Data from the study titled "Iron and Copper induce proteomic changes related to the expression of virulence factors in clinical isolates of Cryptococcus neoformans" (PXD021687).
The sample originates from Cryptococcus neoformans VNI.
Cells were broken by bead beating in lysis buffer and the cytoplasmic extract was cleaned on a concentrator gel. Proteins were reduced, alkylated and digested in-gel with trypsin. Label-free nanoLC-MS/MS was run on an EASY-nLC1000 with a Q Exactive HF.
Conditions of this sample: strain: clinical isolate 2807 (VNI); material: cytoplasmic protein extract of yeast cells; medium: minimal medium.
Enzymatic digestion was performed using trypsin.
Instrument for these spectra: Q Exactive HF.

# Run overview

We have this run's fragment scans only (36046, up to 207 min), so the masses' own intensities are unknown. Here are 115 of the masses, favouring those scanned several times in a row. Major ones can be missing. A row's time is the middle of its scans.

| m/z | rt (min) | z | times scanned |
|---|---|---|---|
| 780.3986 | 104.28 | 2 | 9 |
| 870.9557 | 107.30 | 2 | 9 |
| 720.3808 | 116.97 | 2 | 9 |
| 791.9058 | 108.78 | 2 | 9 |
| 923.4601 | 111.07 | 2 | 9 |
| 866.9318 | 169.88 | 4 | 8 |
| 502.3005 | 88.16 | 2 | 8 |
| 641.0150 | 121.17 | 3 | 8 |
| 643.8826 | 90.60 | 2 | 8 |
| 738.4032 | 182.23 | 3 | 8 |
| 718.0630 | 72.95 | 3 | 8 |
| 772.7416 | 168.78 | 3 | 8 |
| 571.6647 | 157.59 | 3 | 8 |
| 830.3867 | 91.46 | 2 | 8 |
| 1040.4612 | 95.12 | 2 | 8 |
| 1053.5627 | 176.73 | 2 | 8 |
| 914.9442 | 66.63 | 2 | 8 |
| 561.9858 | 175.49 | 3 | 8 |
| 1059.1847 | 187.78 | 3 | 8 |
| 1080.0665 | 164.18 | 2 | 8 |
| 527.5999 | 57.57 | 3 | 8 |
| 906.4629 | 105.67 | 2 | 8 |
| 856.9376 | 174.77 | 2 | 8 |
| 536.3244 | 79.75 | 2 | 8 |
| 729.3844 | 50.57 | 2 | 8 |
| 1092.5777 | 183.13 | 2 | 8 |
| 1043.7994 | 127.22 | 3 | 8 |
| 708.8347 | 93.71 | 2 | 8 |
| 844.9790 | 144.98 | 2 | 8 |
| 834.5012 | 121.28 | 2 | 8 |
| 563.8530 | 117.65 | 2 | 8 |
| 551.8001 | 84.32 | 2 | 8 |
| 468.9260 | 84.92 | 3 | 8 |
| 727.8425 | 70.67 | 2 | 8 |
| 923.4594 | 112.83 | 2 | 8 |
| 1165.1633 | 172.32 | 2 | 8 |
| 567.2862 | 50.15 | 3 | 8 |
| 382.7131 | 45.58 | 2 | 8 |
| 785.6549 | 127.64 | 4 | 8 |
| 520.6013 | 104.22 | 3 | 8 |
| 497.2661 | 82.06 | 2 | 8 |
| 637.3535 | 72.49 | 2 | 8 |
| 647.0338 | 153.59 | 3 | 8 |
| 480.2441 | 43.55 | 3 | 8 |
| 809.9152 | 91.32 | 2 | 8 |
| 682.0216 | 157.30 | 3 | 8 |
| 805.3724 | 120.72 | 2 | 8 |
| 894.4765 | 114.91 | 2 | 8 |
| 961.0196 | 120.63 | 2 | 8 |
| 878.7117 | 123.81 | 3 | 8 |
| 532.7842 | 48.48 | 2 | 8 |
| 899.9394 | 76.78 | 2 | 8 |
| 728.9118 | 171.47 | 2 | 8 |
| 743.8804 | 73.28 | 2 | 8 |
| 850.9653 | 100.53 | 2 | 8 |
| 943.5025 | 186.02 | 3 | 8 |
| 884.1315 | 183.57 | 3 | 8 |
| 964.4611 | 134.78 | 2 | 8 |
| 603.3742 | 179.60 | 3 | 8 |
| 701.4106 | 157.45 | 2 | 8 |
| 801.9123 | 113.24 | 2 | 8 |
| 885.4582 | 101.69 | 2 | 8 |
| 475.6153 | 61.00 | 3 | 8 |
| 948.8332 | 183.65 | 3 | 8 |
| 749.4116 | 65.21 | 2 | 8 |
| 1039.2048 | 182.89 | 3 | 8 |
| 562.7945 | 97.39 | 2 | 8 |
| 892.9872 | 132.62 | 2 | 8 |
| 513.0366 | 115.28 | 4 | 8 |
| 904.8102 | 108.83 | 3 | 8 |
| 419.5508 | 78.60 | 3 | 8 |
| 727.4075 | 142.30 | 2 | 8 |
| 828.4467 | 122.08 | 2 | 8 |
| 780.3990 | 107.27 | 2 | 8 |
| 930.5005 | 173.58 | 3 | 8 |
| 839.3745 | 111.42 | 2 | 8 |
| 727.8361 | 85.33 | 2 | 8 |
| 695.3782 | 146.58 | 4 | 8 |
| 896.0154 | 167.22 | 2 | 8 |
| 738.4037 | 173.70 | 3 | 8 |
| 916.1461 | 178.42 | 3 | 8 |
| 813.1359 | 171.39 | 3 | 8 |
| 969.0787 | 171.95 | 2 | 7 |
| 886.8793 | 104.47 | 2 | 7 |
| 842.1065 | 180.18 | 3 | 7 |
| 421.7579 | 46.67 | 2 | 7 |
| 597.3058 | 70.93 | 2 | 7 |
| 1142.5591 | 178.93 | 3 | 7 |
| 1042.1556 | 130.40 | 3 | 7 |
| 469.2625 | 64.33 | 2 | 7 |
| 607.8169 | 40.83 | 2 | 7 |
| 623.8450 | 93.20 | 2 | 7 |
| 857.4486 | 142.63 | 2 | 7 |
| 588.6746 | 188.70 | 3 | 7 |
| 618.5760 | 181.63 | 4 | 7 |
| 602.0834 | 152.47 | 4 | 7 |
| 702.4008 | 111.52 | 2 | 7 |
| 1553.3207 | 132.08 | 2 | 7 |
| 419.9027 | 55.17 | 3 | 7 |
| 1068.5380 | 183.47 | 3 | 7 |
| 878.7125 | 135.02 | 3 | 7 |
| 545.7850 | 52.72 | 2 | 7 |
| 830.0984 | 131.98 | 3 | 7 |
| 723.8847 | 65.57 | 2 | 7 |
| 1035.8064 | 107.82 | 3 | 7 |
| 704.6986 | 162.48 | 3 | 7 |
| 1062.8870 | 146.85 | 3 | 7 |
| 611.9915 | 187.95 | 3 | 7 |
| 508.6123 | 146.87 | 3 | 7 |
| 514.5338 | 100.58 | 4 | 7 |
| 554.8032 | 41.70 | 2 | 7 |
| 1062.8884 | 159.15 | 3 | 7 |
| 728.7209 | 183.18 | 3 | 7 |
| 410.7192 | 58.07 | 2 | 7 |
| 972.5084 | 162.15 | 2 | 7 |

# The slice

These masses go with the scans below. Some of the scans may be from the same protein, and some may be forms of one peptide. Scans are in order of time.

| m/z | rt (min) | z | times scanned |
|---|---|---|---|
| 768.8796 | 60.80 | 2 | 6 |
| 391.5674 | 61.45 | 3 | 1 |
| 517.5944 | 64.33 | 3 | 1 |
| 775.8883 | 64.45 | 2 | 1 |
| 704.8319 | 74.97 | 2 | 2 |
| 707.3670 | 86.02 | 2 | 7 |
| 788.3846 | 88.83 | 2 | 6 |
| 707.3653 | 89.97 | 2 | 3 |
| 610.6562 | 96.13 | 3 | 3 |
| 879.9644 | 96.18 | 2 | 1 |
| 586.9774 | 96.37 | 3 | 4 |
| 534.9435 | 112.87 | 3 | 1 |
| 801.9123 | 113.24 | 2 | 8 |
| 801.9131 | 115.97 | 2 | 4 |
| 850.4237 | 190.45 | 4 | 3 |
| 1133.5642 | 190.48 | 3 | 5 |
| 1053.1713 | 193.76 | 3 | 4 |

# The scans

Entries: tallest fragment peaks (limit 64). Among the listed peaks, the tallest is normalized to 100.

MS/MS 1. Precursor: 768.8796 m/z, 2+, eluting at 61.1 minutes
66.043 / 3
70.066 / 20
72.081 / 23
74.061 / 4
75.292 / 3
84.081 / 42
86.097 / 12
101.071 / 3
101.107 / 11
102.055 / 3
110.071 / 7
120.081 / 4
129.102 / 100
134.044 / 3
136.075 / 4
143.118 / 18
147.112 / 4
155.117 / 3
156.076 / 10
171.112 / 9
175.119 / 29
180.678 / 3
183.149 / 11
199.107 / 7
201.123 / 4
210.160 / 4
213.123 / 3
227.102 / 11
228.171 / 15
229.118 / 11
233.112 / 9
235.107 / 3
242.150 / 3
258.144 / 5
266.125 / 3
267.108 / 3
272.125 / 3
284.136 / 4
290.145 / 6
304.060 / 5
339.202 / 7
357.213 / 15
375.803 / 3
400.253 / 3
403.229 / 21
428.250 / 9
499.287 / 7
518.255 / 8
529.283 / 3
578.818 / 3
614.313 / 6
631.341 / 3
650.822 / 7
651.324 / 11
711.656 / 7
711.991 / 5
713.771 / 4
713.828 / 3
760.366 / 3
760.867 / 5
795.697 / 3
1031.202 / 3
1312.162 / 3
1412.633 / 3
Annotation:
m/z 84.081: imm K-NH3
m/z 175.119: y1
m/z 72.081: imm V
m/z 403.229: y3
m/z 228.171: b2
m/z 357.213: b3
m/z 86.097: imm L/I
m/z 101.107: a1
m/z 428.250: b4
m/z 518.255: y4
m/z 499.287: b5
m/z 339.202: b3-H2O
m/z 614.313: b6
m/z 290.145: y2
m/z 760.867: prec-NH3²⁺ iso1
m/z 136.075: imm Y
m/z 210.160: b2-H2O
m/z 760.366: prec-NH3²⁺
m/z 631.341: y5
m/z 400.253: a4
m/z 102.055: imm E
m/z 272.125: int EAA
Candidates: {"KVEAADEYIDLDR": 0.99}
Protein: Chlorophyll synthesis pathway protein BchC (CNAG_01558, J9VU15)

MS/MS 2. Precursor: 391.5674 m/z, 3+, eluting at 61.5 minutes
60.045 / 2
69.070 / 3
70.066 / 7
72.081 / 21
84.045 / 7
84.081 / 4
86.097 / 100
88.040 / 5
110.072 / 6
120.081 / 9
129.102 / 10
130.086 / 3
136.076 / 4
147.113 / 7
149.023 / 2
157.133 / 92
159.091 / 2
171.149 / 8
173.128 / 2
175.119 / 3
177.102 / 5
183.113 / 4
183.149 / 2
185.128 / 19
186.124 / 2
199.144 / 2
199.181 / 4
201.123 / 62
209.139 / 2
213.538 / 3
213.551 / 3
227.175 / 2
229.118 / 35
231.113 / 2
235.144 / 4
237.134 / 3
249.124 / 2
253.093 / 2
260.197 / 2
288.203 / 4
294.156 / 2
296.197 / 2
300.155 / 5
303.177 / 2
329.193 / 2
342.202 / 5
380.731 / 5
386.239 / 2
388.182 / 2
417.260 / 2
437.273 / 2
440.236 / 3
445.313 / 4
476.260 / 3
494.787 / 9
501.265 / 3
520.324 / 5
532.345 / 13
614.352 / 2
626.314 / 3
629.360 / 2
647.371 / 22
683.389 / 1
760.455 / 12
Annotation:
m/z 86.097: imm L/I
m/z 157.133: a2
m/z 201.123: int ID-CO
m/z 229.118: int ID
m/z 647.371: y6
m/z 185.128: b2
m/z 532.345: y5
m/z 760.455: y7
m/z 129.102: y1-H2O
m/z 494.787: y9²⁺
m/z 147.113: y1
m/z 342.202: int IDL
m/z 300.155: b3
m/z 380.731: y7²⁺
m/z 88.040: imm D
m/z 84.081: imm K-NH3
m/z 199.181: int LL-CO
m/z 445.313: y4
m/z 130.086: y1-NH3
m/z 260.197: y2
m/z 437.273: y8²⁺
m/z 227.175: int LL
m/z 186.124: int GK
m/z 388.182: int DSGK
m/z 386.239: int SGKI
m/z 629.360: y6-H2O
m/z 60.045: imm S
Candidates: {"AIDLLDSGKIK": 0.99}
Protein: Chlorophyll synthesis pathway protein BchC (CNAG_01558, J9VU15)

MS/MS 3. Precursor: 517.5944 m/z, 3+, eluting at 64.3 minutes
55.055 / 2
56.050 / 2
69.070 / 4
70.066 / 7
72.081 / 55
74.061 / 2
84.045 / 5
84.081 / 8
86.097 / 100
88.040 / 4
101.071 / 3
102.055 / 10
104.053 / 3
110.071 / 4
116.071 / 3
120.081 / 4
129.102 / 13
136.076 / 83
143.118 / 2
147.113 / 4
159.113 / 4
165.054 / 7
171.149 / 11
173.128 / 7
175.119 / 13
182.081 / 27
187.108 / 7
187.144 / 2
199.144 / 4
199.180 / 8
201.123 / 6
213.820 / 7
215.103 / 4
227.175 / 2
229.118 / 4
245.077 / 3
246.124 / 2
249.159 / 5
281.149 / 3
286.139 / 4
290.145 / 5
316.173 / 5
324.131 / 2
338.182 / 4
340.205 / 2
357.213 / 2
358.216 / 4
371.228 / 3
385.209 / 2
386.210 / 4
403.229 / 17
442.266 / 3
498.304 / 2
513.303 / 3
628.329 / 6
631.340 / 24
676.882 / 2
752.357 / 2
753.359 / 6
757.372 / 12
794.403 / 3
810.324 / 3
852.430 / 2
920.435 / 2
Against scan 1, this peptide measures about 14.02 Da heavier. Shared peaks include scan 1's y1, y2, y3 and y5. Shifted by that mass: scan 1's b3 to 371.228, b4 to 442.266, b5 to 513.303, b6 to 628.329.
Annotation:
m/z 86.097: imm L/I
m/z 136.076: imm Y
m/z 72.081: imm V
m/z 631.340: y5
m/z 403.229: y3
m/z 175.119: y1
m/z 757.372: b7
m/z 102.055: imm E
m/z 84.081: imm K-NH3
m/z 187.108: int E[+14.0157]A-CO
m/z 201.123: int ID-CO
m/z 628.329: b6
m/z 84.045: imm E-H2O
m/z 290.145: y2
m/z 316.173: y5²⁺
m/z 88.040: imm D
m/z 229.118: int ID
m/z 215.103: int E[+14.0157]A
m/z 286.139: int E[+14.0157]AA
m/z 513.303: b5
m/z 245.077: int DE
m/z 794.403: y6
m/z 371.228: b3
m/z 442.266: b4
m/z 920.435: b8
m/z 385.209: int VE[+14.0157]AA
Candidates: {"KVE[+14.0157]AADEYIDLDR": 0.85, "none of these": 0.15}
Protein: Chlorophyll synthesis pathway protein BchC (CNAG_01558, J9VU15)

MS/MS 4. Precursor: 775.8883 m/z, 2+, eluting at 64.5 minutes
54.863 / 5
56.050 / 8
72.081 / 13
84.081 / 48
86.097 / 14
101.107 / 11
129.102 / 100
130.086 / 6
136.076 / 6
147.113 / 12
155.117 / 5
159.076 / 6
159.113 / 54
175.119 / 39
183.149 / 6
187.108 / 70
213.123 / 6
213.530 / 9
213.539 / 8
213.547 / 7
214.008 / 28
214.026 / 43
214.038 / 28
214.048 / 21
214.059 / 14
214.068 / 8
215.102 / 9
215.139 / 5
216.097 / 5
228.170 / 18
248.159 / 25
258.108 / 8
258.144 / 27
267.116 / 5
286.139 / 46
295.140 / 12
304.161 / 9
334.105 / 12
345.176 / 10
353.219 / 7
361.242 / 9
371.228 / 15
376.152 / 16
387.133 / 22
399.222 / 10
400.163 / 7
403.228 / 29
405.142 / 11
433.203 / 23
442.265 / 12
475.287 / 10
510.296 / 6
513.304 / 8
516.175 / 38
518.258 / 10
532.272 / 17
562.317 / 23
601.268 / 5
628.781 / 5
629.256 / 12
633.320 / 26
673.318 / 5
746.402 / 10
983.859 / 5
The same neutral mass as scan 3, at another charge and at about the same time. Recurring here: scan 3's b3, b4, b5, y1 and y3.
Annotation:
m/z 84.081: imm K-NH3
m/z 175.119: y1
m/z 403.228: y3
m/z 228.170: b2
m/z 371.228: b3
m/z 86.097: imm L/I
m/z 72.081: imm V
m/z 442.265: b4
m/z 101.107: a1
m/z 518.258: y4
m/z 513.304: b5
m/z 353.219: b3-H2O
m/z 136.076: imm Y
Candidates: {"KVE[+14.0157]AADEYIDLDR": 0.90}
Protein: Chlorophyll synthesis pathway protein BchC (CNAG_01558, J9VU15)

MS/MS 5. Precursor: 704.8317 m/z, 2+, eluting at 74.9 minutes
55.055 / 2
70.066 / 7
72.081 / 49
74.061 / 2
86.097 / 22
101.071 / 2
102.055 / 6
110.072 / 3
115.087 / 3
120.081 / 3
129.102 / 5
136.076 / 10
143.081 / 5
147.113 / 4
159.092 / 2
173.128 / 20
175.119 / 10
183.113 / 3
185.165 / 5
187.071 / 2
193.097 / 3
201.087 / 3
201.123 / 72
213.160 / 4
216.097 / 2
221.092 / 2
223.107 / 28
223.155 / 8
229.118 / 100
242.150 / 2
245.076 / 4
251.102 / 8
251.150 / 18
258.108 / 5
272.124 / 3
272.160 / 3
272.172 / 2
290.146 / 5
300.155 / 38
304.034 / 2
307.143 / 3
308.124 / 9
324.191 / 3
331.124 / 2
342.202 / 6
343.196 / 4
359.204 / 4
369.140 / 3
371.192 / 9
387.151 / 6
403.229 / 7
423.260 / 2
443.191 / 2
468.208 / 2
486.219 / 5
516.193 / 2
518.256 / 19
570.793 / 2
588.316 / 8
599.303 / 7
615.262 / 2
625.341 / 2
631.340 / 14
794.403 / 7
Compared with scan 1, the neutral mass is about 128.10 Da lighter. Shared peaks include that scan's y1, y2, y3, y4 and y5. Shifted by that mass: that scan's b3 to 229.118 (b2 here), b4 to 300.155 (b3 here), b5 to 371.192 (b4 here), b6 to 486.219 (b5 here).
Annotation:
m/z 229.118: b2
m/z 201.123: a2
m/z 72.081: imm V
m/z 300.155: b3
m/z 86.097: imm L/I
m/z 518.256: y4
m/z 631.340: y5
m/z 136.076: imm Y
m/z 175.119: y1
m/z 371.192: b4
m/z 794.403: y6
m/z 403.229: y3
m/z 387.151: int EAAD
m/z 102.055: imm E
m/z 342.202: int IDL
m/z 486.219: b5
m/z 143.081: int AA
m/z 290.146: y2
m/z 258.108: int AAD
m/z 343.196: a4
m/z 245.076: int DE
m/z 272.124: int EAA
m/z 272.160: a3
m/z 201.087: int EA
m/z 115.087: int AA-CO
m/z 615.262: b6
m/z 468.208: b5-H2O
m/z 187.071: int AD
Candidates: {"VEAADEYIDLDR": 0.99}
Protein: Chlorophyll synthesis pathway protein BchC (CNAG_01558, J9VU15)

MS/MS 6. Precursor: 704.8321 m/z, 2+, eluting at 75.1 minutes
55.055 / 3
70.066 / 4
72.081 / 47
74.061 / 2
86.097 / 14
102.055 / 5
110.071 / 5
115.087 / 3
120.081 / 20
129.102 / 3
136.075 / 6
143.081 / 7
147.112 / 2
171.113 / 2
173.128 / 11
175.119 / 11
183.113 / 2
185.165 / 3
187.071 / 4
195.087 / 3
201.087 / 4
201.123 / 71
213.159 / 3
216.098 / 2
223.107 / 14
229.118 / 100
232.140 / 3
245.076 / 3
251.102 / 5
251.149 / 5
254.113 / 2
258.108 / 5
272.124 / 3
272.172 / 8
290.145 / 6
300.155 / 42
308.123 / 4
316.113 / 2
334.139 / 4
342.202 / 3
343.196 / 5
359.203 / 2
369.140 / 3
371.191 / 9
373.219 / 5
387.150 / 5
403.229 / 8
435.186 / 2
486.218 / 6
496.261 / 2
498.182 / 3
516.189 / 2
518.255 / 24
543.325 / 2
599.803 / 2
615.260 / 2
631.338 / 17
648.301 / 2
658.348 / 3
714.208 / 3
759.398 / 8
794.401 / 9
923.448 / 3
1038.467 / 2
Same precursor as scan 5 and at about the same time. The peaks in common include scan 5's b5, b6, y1, y2, y3, y4, y5 and y6.
Annotation:
m/z 229.118: b2
m/z 201.123: a2
m/z 72.081: imm V
m/z 300.155: b3
m/z 518.255: y4
m/z 631.338: y5
m/z 86.097: imm L/I
m/z 175.119: y1
m/z 794.401: y6
m/z 371.191: b4
m/z 403.229: y3
m/z 143.081: int AA
m/z 136.075: imm Y
m/z 486.218: b5
m/z 290.145: y2
m/z 343.196: a4
m/z 102.055: imm E
m/z 387.150: int EAAD
m/z 258.108: int AAD
m/z 187.071: int AD
m/z 201.087: int EA
m/z 245.076: int DE
m/z 115.087: int AA-CO
m/z 923.448: y7
m/z 272.124: int EAA
m/z 342.202: int IDL
m/z 316.113: int ADE
m/z 1038.467: y8
m/z 254.113: int EAA-H2O
m/z 615.260: b6
Candidates: {"VEAADEYIDLDR": 0.99}
Protein: Chlorophyll synthesis pathway protein BchC (CNAG_01558, J9VU15)

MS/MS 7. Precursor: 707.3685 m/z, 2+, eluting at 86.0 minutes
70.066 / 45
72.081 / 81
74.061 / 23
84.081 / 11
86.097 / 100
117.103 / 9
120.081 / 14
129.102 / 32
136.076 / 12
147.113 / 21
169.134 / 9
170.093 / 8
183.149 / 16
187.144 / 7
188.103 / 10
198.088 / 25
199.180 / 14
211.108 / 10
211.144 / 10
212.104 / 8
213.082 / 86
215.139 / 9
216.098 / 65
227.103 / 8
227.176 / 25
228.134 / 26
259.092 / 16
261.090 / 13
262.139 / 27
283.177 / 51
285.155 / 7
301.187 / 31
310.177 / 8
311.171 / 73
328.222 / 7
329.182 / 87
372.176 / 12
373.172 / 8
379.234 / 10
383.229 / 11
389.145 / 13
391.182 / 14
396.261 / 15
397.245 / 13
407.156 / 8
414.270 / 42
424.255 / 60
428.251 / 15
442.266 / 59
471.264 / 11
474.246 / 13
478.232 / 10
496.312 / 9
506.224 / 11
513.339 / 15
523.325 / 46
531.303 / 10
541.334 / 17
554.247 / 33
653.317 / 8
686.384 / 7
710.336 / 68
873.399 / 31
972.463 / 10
Annotation:
m/z 86.097: imm L/I
m/z 329.182: b4
m/z 72.081: imm V
m/z 311.171: b4-H2O
m/z 710.336: y6
m/z 216.098: b3
m/z 424.255: b5-H2O
m/z 442.266: b5
m/z 523.325: b6-H2O
m/z 414.270: a5
m/z 554.247: y4
m/z 129.102: y1-H2O
m/z 873.399: y7
m/z 301.187: a4
m/z 262.139: y2
m/z 198.088: b3-H2O
m/z 227.176: int LL
m/z 74.061: imm T
m/z 147.113: y1
m/z 541.334: b6
m/z 513.339: a6
m/z 391.182: y3
m/z 199.180: int LL-CO
m/z 136.076: imm Y
m/z 84.081: imm K-NH3
m/z 972.463: y8
m/z 188.103: a3
m/z 215.139: int TL
m/z 653.317: y5
m/z 373.172: y3-H2O
m/z 686.384: b7-H2O
m/z 328.222: int TLL
m/z 187.144: int TL-CO
Candidates: {"GGTLLVYGVYEDK": 0.99}
Protein: Chlorophyll synthesis pathway protein BchC (CNAG_01558, J9VU15)

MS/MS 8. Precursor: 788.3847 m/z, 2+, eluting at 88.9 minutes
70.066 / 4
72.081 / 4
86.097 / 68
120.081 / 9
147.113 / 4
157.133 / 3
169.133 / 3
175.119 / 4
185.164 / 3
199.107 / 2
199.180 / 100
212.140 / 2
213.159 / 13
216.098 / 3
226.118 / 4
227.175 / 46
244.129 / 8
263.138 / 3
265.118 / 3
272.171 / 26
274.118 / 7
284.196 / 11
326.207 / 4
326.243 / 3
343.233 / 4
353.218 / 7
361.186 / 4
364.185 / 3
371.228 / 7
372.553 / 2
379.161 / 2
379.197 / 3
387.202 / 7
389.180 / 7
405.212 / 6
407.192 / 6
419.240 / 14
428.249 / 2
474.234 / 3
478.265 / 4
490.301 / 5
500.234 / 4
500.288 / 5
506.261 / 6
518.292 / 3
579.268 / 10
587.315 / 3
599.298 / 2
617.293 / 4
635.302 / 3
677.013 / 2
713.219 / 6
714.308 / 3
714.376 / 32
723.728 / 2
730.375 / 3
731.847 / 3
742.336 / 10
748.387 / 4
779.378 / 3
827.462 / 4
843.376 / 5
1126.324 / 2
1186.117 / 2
Annotation:
m/z 199.180: a2
m/z 86.097: imm L/I
m/z 227.175: b2
m/z 272.171: y2
m/z 419.240: y3
m/z 284.196: b3
m/z 579.268: y4
m/z 742.336: y5
m/z 120.081: imm F
m/z 353.218: b4-H2O
m/z 371.228: b4
m/z 405.212: int IGSF
m/z 490.301: a5
m/z 843.376: y6
m/z 500.288: b5-H2O
m/z 175.119: y1
m/z 70.066: imm P
m/z 343.233: a4
m/z 265.118: int TY
m/z 216.098: int SQ
m/z 587.315: b6-H2O
m/z 779.378: prec-H2O²⁺
m/z 518.292: b5
m/z 731.847: y12²⁺
m/z 379.161: int GSFS
Candidates: {"IIGSFSQTYC[+57.0215]FPR": 0.99}
Protein: Chlorophyll synthesis pathway protein BchC (CNAG_01558, J9VU15)

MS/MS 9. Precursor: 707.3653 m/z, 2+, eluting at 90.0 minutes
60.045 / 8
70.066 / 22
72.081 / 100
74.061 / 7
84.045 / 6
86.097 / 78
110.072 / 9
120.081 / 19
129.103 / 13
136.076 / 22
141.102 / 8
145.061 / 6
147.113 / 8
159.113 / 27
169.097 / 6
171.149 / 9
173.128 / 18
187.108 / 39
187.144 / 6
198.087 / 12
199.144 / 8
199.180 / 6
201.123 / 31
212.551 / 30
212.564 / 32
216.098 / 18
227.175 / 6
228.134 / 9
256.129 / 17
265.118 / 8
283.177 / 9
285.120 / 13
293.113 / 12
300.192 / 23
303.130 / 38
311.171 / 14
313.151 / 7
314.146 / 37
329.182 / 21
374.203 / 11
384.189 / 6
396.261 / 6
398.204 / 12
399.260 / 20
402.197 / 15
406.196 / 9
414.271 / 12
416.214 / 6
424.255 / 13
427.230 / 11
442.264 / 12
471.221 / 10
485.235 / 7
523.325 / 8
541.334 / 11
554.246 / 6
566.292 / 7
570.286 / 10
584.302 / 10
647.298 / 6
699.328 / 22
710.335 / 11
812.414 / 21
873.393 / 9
Same precursor as scan 7, but 4 min later. The peaks in common include scan 7's b3, b4, b5, b6, y1, y4, y6 and y7.
Annotation:
m/z 72.081: imm V
m/z 86.097: imm L/I
m/z 136.076: imm Y
m/z 329.182: b4
m/z 216.098: b3
m/z 311.171: b4-H2O
m/z 424.255: b5-H2O
m/z 129.103: y1-H2O
m/z 442.264: b5
m/z 198.087: b3-H2O
m/z 414.271: a5
m/z 710.335: y6
m/z 541.334: b6
m/z 873.393: y7
m/z 147.113: y1
m/z 523.325: b6-H2O
m/z 74.061: imm T
m/z 84.045: imm E-H2O
m/z 554.246: y4
Candidates: {"GGTLLVYGVYEDK": 0.99}
Protein: Chlorophyll synthesis pathway protein BchC (CNAG_01558, J9VU15)

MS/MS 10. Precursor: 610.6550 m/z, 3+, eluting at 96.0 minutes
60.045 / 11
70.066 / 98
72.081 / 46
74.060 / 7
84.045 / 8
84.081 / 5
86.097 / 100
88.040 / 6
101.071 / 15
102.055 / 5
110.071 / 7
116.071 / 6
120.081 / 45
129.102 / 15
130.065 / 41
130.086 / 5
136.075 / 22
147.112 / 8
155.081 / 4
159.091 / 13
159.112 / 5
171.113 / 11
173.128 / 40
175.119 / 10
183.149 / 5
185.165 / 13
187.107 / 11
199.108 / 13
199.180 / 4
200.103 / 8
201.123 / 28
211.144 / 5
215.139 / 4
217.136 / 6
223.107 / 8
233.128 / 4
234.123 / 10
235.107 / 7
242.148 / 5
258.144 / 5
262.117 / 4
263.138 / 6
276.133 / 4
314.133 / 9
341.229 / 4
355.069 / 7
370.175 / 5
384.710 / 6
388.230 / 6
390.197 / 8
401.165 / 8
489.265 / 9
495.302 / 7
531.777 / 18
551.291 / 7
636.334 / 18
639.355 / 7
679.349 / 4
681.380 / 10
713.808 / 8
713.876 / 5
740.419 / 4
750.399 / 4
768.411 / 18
Annotation:
m/z 86.097: imm L/I
m/z 70.066: imm P
m/z 72.081: imm V
m/z 120.081: imm F
m/z 768.411: b7
m/z 531.777: y9²⁺
m/z 636.334: y5
m/z 129.102: y1-H2O
m/z 159.091: imm W
m/z 199.108: int PT
m/z 60.045: imm S
m/z 171.113: int PT-CO
m/z 681.380: b6
m/z 489.265: y4
m/z 314.133: int PTD
m/z 390.197: y3
m/z 84.045: imm E-H2O
m/z 401.165: int SPTD
m/z 147.112: y1
m/z 495.302: b5
m/z 74.060: y1²⁺
m/z 384.710: b7²⁺
m/z 88.040: imm D
m/z 258.144: y2-H2O
m/z 84.081: imm K-NH3
m/z 183.149: int LP-CO
m/z 102.055: imm E
m/z 130.086: y1-NH3
m/z 211.144: int LP
m/z 740.419: a7
m/z 155.081: int PG
m/z 750.399: b7-H2O
m/z 341.229: b3
Candidates: {"ARLPGWSPTDIFVNEK": 0.99}
Protein: Chlorophyll synthesis pathway protein BchC (CNAG_01558, J9VU15)

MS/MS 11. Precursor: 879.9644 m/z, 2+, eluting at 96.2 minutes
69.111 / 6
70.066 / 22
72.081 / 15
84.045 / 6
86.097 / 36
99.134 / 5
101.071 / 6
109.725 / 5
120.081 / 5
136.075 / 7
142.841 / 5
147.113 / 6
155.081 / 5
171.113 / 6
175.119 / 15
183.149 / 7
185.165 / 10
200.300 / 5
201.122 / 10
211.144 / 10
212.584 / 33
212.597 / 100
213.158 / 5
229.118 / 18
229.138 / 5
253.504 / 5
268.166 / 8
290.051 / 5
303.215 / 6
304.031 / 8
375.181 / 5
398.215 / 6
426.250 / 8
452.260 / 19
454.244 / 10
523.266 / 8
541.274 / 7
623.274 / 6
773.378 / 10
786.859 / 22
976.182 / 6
Annotation:
m/z 86.097: imm L/I
m/z 70.066: imm P
m/z 175.119: y1
m/z 72.081: imm V
m/z 454.244: b4
m/z 211.144: b2
m/z 268.166: b3
m/z 426.250: a4
m/z 523.266: b5-H2O
m/z 183.149: a2
m/z 541.274: b5
m/z 303.215: y2
m/z 84.045: imm E-H2O
m/z 120.081: imm F
Candidates: {"LPGWSPTDIFVNEKR": 0.90}
Protein: Chlorophyll synthesis pathway protein BchC (CNAG_01558, J9VU15)

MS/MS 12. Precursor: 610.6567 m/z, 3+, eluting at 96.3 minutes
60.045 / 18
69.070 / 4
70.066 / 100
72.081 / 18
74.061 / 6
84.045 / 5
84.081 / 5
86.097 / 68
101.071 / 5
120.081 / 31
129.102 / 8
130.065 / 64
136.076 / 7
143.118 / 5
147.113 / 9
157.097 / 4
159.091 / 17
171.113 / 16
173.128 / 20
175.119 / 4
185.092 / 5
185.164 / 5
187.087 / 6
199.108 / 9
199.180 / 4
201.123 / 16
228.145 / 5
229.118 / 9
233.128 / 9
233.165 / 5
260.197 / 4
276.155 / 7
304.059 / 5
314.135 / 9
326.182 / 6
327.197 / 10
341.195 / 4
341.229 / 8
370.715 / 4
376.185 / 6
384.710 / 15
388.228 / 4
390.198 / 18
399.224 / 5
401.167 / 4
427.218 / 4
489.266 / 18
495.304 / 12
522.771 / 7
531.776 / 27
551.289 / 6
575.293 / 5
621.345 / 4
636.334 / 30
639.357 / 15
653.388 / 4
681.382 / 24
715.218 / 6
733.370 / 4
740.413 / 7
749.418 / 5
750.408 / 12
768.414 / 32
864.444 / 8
The same precursor as scan 10 and at about the same time. Shared peaks include scan 10's b7, b7²⁺, y1, y1²⁺, y3, y4, y5 and y9²⁺.
Annotation:
m/z 70.066: imm P
m/z 86.097: imm L/I
m/z 768.414: b7
m/z 120.081: imm F
m/z 636.334: y5
m/z 531.776: y9²⁺
m/z 681.382: b6
m/z 60.045: imm S
m/z 72.081: imm V
m/z 390.198: y3
m/z 489.266: y4
m/z 159.091: imm W
m/z 171.113: int PT-CO
m/z 201.123: int DI-CO
m/z 384.710: b7²⁺
m/z 495.304: b5
m/z 750.408: b7-H2O
m/z 199.108: int PT
m/z 314.135: int PTD
m/z 147.113: y1
m/z 229.118: int DI
m/z 341.229: b3
m/z 864.444: y7
m/z 129.102: y1-H2O
m/z 276.155: y2
m/z 522.771: y9-H2O²⁺
m/z 376.185: int DIF
m/z 74.061: y1²⁺
m/z 187.087: y3-NH3²⁺
m/z 185.092: int SP
m/z 575.293: y10²⁺
m/z 84.045: imm E-H2O
m/z 228.145: b2
m/z 749.418: y6
m/z 84.081: imm K-NH3
m/z 341.195: b6²⁺
m/z 653.388: a6
m/z 157.097: int SP-CO
m/z 427.218: int PTDI
m/z 401.167: int SPTD
Candidates: {"ARLPGWSPTDIFVNEK": 0.99}
Protein: Chlorophyll synthesis pathway protein BchC (CNAG_01558, J9VU15)

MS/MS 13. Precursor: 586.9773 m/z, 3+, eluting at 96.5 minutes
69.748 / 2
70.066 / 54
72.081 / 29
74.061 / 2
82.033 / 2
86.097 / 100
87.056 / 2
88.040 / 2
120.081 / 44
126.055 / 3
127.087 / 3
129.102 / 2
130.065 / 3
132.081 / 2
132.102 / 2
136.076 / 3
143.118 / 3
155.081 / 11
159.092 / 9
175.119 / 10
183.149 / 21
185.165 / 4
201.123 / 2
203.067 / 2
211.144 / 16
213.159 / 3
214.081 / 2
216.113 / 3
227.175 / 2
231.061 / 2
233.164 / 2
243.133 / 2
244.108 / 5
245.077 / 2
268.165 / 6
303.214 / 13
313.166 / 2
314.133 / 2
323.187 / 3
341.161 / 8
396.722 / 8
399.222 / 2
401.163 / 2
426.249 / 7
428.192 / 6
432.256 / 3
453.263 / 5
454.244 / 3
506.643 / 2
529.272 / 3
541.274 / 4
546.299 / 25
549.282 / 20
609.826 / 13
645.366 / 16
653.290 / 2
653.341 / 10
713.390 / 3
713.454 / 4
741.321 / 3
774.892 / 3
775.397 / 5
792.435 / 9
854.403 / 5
Same neutral mass as scan 11, at another charge and at about the same time. Shared peaks include scan 11's b2, b3, b4, b5, y1 and y2.
Annotation:
m/z 86.097: imm L/I
m/z 70.066: imm P
m/z 120.081: imm F
m/z 72.081: imm V
m/z 546.299: y4
m/z 183.149: a2
m/z 549.282: y14³⁺
m/z 211.144: b2
m/z 645.366: y5
m/z 303.214: y2
m/z 609.826: y10²⁺
m/z 155.081: int PG
m/z 175.119: y1
m/z 653.341: y11²⁺
m/z 159.092: imm W
m/z 792.435: y6
m/z 341.161: int PGW
m/z 396.722: y6²⁺
m/z 426.249: a4
m/z 428.192: int PGWS
m/z 268.165: b3
m/z 854.403: b8
m/z 244.108: int GW
m/z 453.263: y7²⁺
m/z 775.397: y13²⁺ iso1
m/z 541.274: b5
m/z 774.892: y13²⁺
m/z 529.272: y4-NH3
m/z 432.256: y3
m/z 216.113: int GW-CO
m/z 454.244: b4
m/z 323.187: y5²⁺
m/z 127.087: int PG-CO
m/z 314.133: int PTD
m/z 74.061: imm T
m/z 88.040: imm D
m/z 401.163: int SPTD
m/z 87.056: imm N
Candidates: {"LPGWSPTDIFVNEKR": 0.99}
Protein: Chlorophyll synthesis pathway protein BchC (CNAG_01558, J9VU15)

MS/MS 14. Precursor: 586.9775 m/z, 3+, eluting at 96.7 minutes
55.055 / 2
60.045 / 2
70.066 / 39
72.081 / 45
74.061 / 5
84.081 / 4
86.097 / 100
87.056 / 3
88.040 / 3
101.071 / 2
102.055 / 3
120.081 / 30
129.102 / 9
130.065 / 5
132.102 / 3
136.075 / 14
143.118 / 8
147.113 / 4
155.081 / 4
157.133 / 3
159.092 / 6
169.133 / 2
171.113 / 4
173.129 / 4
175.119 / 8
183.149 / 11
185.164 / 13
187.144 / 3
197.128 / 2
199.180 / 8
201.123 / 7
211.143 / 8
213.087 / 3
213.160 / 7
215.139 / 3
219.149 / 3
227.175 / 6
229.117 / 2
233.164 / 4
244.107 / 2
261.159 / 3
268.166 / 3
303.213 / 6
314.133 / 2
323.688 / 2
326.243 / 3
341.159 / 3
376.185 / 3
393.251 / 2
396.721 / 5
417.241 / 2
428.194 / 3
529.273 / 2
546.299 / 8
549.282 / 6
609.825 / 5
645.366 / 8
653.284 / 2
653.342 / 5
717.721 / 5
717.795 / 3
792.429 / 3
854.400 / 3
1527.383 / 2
Same precursor as scan 13 and at about the same time. Shared peaks include that scan's y2, y4, y5, y6, y6²⁺, y10²⁺, y11²⁺ and y14³⁺.
Annotation:
m/z 86.097: imm L/I
m/z 72.081: imm V
m/z 70.066: imm P
m/z 120.081: imm F
m/z 183.149: a2
m/z 645.366: y5
m/z 546.299: y4
m/z 175.119: y1
m/z 211.143: b2
m/z 201.123: int DI-CO
m/z 549.282: y14³⁺
m/z 159.092: imm W
m/z 303.213: y2
m/z 74.061: imm T
m/z 609.825: y10²⁺
m/z 653.342: y11²⁺
m/z 396.721: y6²⁺
m/z 233.164: int IF-CO
m/z 155.081: int PG
m/z 84.081: imm K-NH3
m/z 102.055: imm E
m/z 341.159: int PGW
m/z 88.040: imm D
m/z 376.185: int DIF
m/z 428.194: int PGWS
m/z 792.429: y6
m/z 268.166: b3
m/z 854.400: b8
m/z 261.159: int IF
m/z 87.056: imm N
m/z 314.133: int PTD
m/z 529.273: y4-NH3
m/z 229.117: int DI
m/z 244.107: int GW
m/z 60.045: imm S
Candidates: {"LPGWSPTDIFVNEKR": 0.99}
Protein: Chlorophyll synthesis pathway protein BchC (CNAG_01558, J9VU15)

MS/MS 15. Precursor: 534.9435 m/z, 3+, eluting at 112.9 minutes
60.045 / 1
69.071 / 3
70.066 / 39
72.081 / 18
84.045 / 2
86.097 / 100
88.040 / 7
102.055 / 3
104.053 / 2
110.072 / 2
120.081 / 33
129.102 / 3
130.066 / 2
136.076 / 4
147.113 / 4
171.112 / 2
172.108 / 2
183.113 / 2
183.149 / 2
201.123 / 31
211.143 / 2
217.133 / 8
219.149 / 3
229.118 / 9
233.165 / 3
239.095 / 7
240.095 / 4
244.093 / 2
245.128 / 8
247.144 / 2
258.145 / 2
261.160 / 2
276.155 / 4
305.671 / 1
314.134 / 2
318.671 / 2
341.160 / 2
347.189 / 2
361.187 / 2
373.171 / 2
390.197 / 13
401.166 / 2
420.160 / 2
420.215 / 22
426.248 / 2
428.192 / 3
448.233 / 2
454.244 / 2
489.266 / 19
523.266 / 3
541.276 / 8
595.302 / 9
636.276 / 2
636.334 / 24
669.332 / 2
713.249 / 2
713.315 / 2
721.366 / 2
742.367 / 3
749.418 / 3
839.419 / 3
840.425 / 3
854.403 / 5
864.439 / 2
Relative to scan 13, this peptide measures about 156.10 Da lighter. Shared peaks include that scan's b2, b4, b5 and b8. Shifted by that mass: that scan's y2 to 147.113 (y1 here), y3 to 276.155 (y2 here), y4 to 390.197 (y3 here), y5 to 489.266 (y4 here), y6 to 636.334 (y5 here).
Annotation:
m/z 86.097: imm L/I
m/z 70.066: imm P
m/z 120.081: imm F
m/z 636.334: y5
m/z 489.266: y4
m/z 72.081: imm V
m/z 390.197: y3
m/z 541.276: b5
m/z 88.040: imm D
m/z 854.403: b8
m/z 147.113: y1
m/z 276.155: y2
m/z 219.149: int FV-CO
m/z 102.055: imm E
m/z 523.266: b5-H2O
m/z 129.102: y1-H2O
m/z 428.192: int PGWS
m/z 749.418: y6
m/z 233.165: int IF-CO
m/z 373.171: y3-NH3
m/z 361.187: int FVN
m/z 318.671: y5²⁺
m/z 258.145: y2-H2O
m/z 314.134: int PTD
m/z 211.143: b2
m/z 130.066: y2-NH3²⁺
m/z 454.244: b4
m/z 426.248: a4
m/z 261.160: int IF
m/z 864.439: y7
m/z 244.093: int NE
m/z 183.149: a2
m/z 247.144: int FV
m/z 401.166: int SPTD
m/z 84.045: imm E-H2O
m/z 721.366: b7-H2O
m/z 341.160: int PGW
m/z 60.045: imm S
Candidates: {"LPGWSPTDIFVNEK": 0.99}
Protein: Chlorophyll synthesis pathway protein BchC (CNAG_01558, J9VU15)
Further peaks fit a co-eluting peptide: DIPFFLC[+57.0215]R [z=2] - b2 229.118, y3 448.233, y4 595.302, y5 742.367, y6 839.419

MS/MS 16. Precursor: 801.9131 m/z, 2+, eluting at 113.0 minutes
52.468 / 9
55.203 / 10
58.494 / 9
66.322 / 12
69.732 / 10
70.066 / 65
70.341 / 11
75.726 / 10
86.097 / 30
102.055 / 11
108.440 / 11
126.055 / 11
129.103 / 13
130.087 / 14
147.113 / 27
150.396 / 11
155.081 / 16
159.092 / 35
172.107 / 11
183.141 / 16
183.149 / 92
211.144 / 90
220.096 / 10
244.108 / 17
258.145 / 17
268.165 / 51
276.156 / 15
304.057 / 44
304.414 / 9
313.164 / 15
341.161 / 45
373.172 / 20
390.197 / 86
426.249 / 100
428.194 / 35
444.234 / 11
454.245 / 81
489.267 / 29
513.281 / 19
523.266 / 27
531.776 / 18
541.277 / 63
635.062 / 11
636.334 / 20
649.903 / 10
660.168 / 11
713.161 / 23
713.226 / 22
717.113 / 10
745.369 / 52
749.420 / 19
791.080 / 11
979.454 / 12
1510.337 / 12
The same neutral mass as scan 15, at another charge and at about the same time. Shared peaks include scan 15's b4, b5, y1, y2, y3, y4, y5 and y6.
Annotation:
m/z 426.249: a4
m/z 183.149: a2
m/z 211.144: b2
m/z 390.197: y3
m/z 454.245: b4
m/z 70.066: imm P
m/z 541.277: b5
m/z 745.369: y13²⁺
m/z 268.165: b3
m/z 341.161: int PGW
m/z 428.194: int PGWS
m/z 159.092: imm W
m/z 86.097: imm L/I
m/z 489.267: y4
m/z 523.266: b5-H2O
m/z 147.113: y1
m/z 373.172: y3-NH3
m/z 636.334: y5
m/z 749.420: y6
m/z 513.281: a5
m/z 531.776: y9²⁺
m/z 258.145: y2-H2O
m/z 244.108: int GW
m/z 155.081: int PG
m/z 276.156: y2
m/z 130.087: y1-NH3
m/z 129.103: y1-H2O
m/z 102.055: imm E
Candidates: {"LPGWSPTDIFVNEK": 0.99}
Protein: Chlorophyll synthesis pathway protein BchC (CNAG_01558, J9VU15)

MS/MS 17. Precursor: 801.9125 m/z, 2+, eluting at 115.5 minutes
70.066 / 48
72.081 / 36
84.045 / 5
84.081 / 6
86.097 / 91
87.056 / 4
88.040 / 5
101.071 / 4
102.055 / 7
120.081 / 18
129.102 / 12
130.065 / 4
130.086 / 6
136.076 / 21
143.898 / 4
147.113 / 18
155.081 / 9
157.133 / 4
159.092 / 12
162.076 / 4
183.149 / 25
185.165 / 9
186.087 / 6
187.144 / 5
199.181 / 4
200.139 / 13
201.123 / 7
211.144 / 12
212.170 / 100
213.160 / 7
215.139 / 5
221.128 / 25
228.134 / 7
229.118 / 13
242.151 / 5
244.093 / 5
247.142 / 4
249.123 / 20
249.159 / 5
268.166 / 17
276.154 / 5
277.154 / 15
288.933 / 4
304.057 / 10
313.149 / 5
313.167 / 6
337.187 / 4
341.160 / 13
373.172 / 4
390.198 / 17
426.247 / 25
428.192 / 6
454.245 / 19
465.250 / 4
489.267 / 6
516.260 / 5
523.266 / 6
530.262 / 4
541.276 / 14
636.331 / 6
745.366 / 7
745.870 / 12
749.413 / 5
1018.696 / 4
Same precursor as scan 16, but 3 min later. Recurring here: scan 16's b5, y1, y2, y3, y4, y5, y6 and y13²⁺.
Annotation:
m/z 86.097: imm L/I
m/z 70.066: imm P
m/z 72.081: imm V
m/z 183.149: a2
m/z 426.247: a4
m/z 454.245: b4
m/z 147.113: y1
m/z 120.081: imm F
m/z 390.198: y3
m/z 268.166: b3
m/z 541.276: b5
m/z 341.160: int PGW
m/z 229.118: int DI
m/z 211.144: b2
m/z 745.870: y13²⁺ iso1
m/z 129.102: y1-H2O
m/z 159.092: imm W
m/z 155.081: int PG
m/z 745.366: y13²⁺
m/z 201.123: int DI-CO
m/z 102.055: imm E
m/z 523.266: b5-H2O
m/z 84.081: imm K-NH3
m/z 489.267: y4
m/z 428.192: int PGWS
m/z 130.086: y1-NH3
m/z 636.331: y5
m/z 276.154: y2
m/z 88.040: imm D
m/z 749.413: y6
m/z 244.093: int NE
m/z 84.045: imm E-H2O
m/z 87.056: imm N
m/z 373.172: y3-NH3
m/z 247.142: int FV
Candidates: {"LPGWSPTDIFVNEK": 0.99}
Protein: Chlorophyll synthesis pathway protein BchC (CNAG_01558, J9VU15)

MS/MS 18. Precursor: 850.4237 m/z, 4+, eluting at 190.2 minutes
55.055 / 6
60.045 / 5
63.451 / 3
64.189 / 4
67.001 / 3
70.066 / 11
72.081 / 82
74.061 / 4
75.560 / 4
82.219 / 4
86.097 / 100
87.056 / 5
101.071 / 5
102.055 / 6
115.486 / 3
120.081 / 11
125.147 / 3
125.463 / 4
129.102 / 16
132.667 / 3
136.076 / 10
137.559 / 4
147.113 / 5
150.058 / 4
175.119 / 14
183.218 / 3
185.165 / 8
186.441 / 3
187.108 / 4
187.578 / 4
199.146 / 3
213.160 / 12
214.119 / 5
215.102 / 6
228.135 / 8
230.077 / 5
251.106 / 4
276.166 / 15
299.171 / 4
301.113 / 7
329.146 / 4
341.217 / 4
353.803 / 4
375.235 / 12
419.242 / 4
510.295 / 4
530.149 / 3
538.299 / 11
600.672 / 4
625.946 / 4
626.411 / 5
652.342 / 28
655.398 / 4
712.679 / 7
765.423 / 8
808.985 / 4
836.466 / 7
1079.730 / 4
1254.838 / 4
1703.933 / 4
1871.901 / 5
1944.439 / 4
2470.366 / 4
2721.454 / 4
Annotation:
m/z 86.097: imm L/I
m/z 72.081: imm V
m/z 652.342: y5
m/z 276.166: y2
m/z 175.119: y1
m/z 213.160: int LV
m/z 375.235: y3
m/z 538.299: y4
m/z 70.066: imm P
m/z 120.081: imm F
m/z 136.076: imm Y
m/z 228.135: int IN
m/z 185.165: int LV-CO
m/z 765.423: y6
m/z 836.466: y7
m/z 301.113: int NDA
m/z 102.055: imm E
m/z 215.102: int DV
m/z 87.056: imm N
m/z 60.045: imm S
m/z 230.077: int DN
m/z 214.119: int VN
m/z 187.108: int DV-CO
m/z 299.171: int AIN
m/z 329.146: int VND
m/z 74.061: imm T
m/z 199.146: int VV
Candidates: {"LKEDNPYGFDVVAEATGVESLVNDAINYVTR": 0.60, "none of these": 0.40}
Protein: Chlorophyll synthesis pathway protein BchC (CNAG_01558, J9VU15), if the peptide is right

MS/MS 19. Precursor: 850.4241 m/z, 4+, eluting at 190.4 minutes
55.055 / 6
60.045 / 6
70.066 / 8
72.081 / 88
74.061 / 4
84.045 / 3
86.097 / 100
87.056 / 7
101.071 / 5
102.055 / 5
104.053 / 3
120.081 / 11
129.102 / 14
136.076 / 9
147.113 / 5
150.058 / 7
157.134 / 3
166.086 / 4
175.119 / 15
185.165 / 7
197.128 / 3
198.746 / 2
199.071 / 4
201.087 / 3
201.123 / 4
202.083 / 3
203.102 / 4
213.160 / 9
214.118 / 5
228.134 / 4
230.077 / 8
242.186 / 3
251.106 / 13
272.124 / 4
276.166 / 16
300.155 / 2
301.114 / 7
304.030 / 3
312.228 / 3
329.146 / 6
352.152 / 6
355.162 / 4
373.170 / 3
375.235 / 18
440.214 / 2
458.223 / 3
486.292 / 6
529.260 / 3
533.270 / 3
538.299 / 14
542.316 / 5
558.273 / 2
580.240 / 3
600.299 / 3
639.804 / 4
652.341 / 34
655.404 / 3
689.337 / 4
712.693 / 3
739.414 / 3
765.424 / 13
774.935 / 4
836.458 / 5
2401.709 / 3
Annotation:
m/z 86.097: imm L/I
m/z 72.081: imm V
m/z 652.341: y5
m/z 375.235: y3
m/z 276.166: y2
m/z 175.119: y1
m/z 538.299: y4
m/z 765.424: y6
m/z 120.081: imm F
m/z 213.160: int LV
m/z 136.076: imm Y
m/z 230.077: int DN
m/z 70.066: imm P
m/z 185.165: int LV-CO
m/z 301.114: int NDA
m/z 87.056: imm N
m/z 329.146: int VND
m/z 60.045: imm S
m/z 102.055: imm E
m/z 214.118: int VN
m/z 836.458: y7
m/z 272.124: int AEA
m/z 228.134: int IN
m/z 74.061: imm T
m/z 355.162: int KED-H2O
m/z 639.804: b11²⁺
m/z 201.123: int SL
m/z 689.337: b12²⁺
m/z 533.270: y9²⁺
m/z 600.299: b5
m/z 84.045: imm E-H2O
m/z 242.186: b2
m/z 201.087: int AE
m/z 373.170: int KED
m/z 202.083: int DN-CO
m/z 580.240: int PYGFD
m/z 300.155: int VAE
Candidates: {"LKEDNPYGFDVVAEATGVESLVNDAINYVTR": 0.90}
Protein: Chlorophyll synthesis pathway protein BchC (CNAG_01558, J9VU15)

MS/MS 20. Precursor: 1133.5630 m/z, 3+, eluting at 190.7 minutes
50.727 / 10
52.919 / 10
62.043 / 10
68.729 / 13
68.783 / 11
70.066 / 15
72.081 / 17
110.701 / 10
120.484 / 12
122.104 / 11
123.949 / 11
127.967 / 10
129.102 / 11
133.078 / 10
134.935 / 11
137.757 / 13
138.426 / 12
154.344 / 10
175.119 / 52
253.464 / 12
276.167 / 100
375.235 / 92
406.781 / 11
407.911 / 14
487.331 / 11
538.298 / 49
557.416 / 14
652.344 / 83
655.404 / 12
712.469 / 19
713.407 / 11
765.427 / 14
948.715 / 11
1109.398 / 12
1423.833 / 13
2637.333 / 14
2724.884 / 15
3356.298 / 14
Same neutral mass as scan 19, in a different charge state and at about the same time. Shared peaks include scan 19's y1, y2, y3, y4, y5 and y6.
Annotation:
m/z 276.167: y2
m/z 375.235: y3
m/z 652.344: y5
m/z 175.119: y1
m/z 538.298: y4
m/z 72.081: imm V
m/z 70.066: imm P
m/z 765.427: y6
Candidates: {"LKEDNPYGFDVVAEATGVESLVNDAINYVTR": 0.60, "none of these": 0.40}
Protein: Chlorophyll synthesis pathway protein BchC (CNAG_01558, J9VU15), if the peptide is right

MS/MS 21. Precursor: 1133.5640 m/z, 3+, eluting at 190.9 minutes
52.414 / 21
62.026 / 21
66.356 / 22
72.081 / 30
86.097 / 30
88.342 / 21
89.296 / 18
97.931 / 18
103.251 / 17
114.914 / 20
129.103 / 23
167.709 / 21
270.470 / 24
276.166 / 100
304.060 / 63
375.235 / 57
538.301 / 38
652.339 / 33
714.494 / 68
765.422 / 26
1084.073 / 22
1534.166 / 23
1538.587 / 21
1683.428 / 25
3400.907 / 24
The same neutral mass as scan 19, in a different charge state and at about the same time. Recurring here: scan 19's y2, y3, y4, y5 and y6.
Annotation:
m/z 276.166: y2
m/z 375.235: y3
m/z 538.301: y4
m/z 652.339: y5
m/z 72.081: imm V
m/z 86.097: imm L/I
m/z 765.422: y6
Candidates: {"LKEDNPYGFDVVAEATGVESLVNDAINYVTR": 0.60, "none of these": 0.40}
Protein: Chlorophyll synthesis pathway protein BchC (CNAG_01558, J9VU15), if the peptide is right

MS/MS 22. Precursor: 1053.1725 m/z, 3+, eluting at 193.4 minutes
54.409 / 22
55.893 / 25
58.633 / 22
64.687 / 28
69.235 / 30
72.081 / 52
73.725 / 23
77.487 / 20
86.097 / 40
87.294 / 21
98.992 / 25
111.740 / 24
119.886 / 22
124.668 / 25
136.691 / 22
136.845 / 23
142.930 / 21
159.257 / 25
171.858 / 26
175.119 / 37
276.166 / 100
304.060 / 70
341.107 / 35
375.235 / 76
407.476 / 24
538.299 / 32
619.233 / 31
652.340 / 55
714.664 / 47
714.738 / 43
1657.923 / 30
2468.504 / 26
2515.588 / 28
Against scan 19, this peptide measures about 241.17 Da lighter. Shared peaks include scan 19's y1, y2, y3, y4 and y5.
Annotation:
m/z 276.166: y2
m/z 375.235: y3
m/z 652.340: y5
m/z 72.081: imm V
m/z 86.097: imm L/I
m/z 175.119: y1
m/z 341.107: b3-H2O
m/z 538.299: y4
m/z 619.233: b5
Candidates: {"EDNPYGFDVVAEATGVESLVNDAINYVTR": 0.60, "none of these": 0.40}
Protein: Chlorophyll synthesis pathway protein BchC (CNAG_01558, J9VU15), if the peptide is right

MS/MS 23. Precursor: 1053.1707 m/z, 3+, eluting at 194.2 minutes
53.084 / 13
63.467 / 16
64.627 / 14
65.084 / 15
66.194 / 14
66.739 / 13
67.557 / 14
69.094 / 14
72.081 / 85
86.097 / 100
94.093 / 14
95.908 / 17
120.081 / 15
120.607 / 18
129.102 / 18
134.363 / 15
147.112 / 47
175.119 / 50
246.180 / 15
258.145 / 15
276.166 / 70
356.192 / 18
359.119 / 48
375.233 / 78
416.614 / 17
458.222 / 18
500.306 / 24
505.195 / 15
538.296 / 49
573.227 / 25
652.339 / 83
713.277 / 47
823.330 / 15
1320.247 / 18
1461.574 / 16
Against scan 19, this peptide measures about 241.18 Da lighter. The peaks in common include scan 19's y1, y2, y3, y4 and y5. Shifted by that mass: that scan's b5 to 359.119 (b3 here).
Annotation:
m/z 86.097: imm L/I
m/z 72.081: imm V
m/z 652.339: y5
m/z 375.233: y3
m/z 276.166: y2
m/z 175.119: y1
m/z 538.296: y4
m/z 359.119: b3
m/z 120.081: imm F
m/z 823.330: b7
m/z 258.145: int TGV
Candidates: {"EDNPYGFDVVAEATGVESLVNDAINYVTR": 0.90}
Protein: Chlorophyll synthesis pathway protein BchC (CNAG_01558, J9VU15)

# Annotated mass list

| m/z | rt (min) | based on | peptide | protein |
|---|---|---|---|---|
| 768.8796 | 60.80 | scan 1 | KVEAADEYIDLDR | Chlorophyll synthesis pathway protein BchC (J9VU15) |
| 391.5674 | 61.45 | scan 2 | AIDLLDSGKIK | Chlorophyll synthesis pathway protein BchC (J9VU15) |
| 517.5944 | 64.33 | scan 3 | KVE[+14.0157]AADEYIDLDR | Chlorophyll synthesis pathway protein BchC (J9VU15) |
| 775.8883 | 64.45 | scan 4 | KVE[+14.0157]AADEYIDLDR | Chlorophyll synthesis pathway protein BchC (J9VU15) |
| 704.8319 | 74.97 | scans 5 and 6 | VEAADEYIDLDR | Chlorophyll synthesis pathway protein BchC (J9VU15) |
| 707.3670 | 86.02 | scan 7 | GGTLLVYGVYEDK | Chlorophyll synthesis pathway protein BchC (J9VU15) |
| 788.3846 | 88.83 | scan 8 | IIGSFSQTYC[+57.0215]FPR | Chlorophyll synthesis pathway protein BchC (J9VU15) |
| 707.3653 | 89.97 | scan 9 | GGTLLVYGVYEDK | Chlorophyll synthesis pathway protein BchC (J9VU15) |
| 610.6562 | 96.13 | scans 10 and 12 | ARLPGWSPTDIFVNEK | Chlorophyll synthesis pathway protein BchC (J9VU15) |
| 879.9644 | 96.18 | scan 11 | LPGWSPTDIFVNEKR | Chlorophyll synthesis pathway protein BchC (J9VU15) |
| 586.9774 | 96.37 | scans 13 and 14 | LPGWSPTDIFVNEKR | Chlorophyll synthesis pathway protein BchC (J9VU15) |
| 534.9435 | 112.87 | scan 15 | LPGWSPTDIFVNEK | Chlorophyll synthesis pathway protein BchC (J9VU15) |
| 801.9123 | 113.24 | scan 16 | LPGWSPTDIFVNEK | Chlorophyll synthesis pathway protein BchC (J9VU15) |
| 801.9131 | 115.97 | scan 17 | LPGWSPTDIFVNEK | Chlorophyll synthesis pathway protein BchC (J9VU15) |
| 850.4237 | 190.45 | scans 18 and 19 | LKEDNPYGFDVVAEATGVESLVNDAINYVTR | Chlorophyll synthesis pathway protein BchC (J9VU15) |
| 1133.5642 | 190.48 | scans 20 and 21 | LKEDNPYGFDVVAEATGVESLVNDAINYVTR (uncertain) | Chlorophyll synthesis pathway protein BchC (J9VU15), if the peptide is right |
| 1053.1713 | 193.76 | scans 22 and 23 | EDNPYGFDVVAEATGVESLVNDAINYVTR | Chlorophyll synthesis pathway protein BchC (J9VU15) |

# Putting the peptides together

- Scans 1, 2, 3, 4, 5, 6, 7, 8, 9, 10, 11, 12, 13, 14, 15, 16, 17, 19 and 23: 10 peptides of Chlorophyll synthesis pathway protein BchC (CNAG_01558, J9VU15). These scans cover residues 206-218 and 228-312 of its 349 residues. Scans 18, 20, 21 and 22 may belong here too.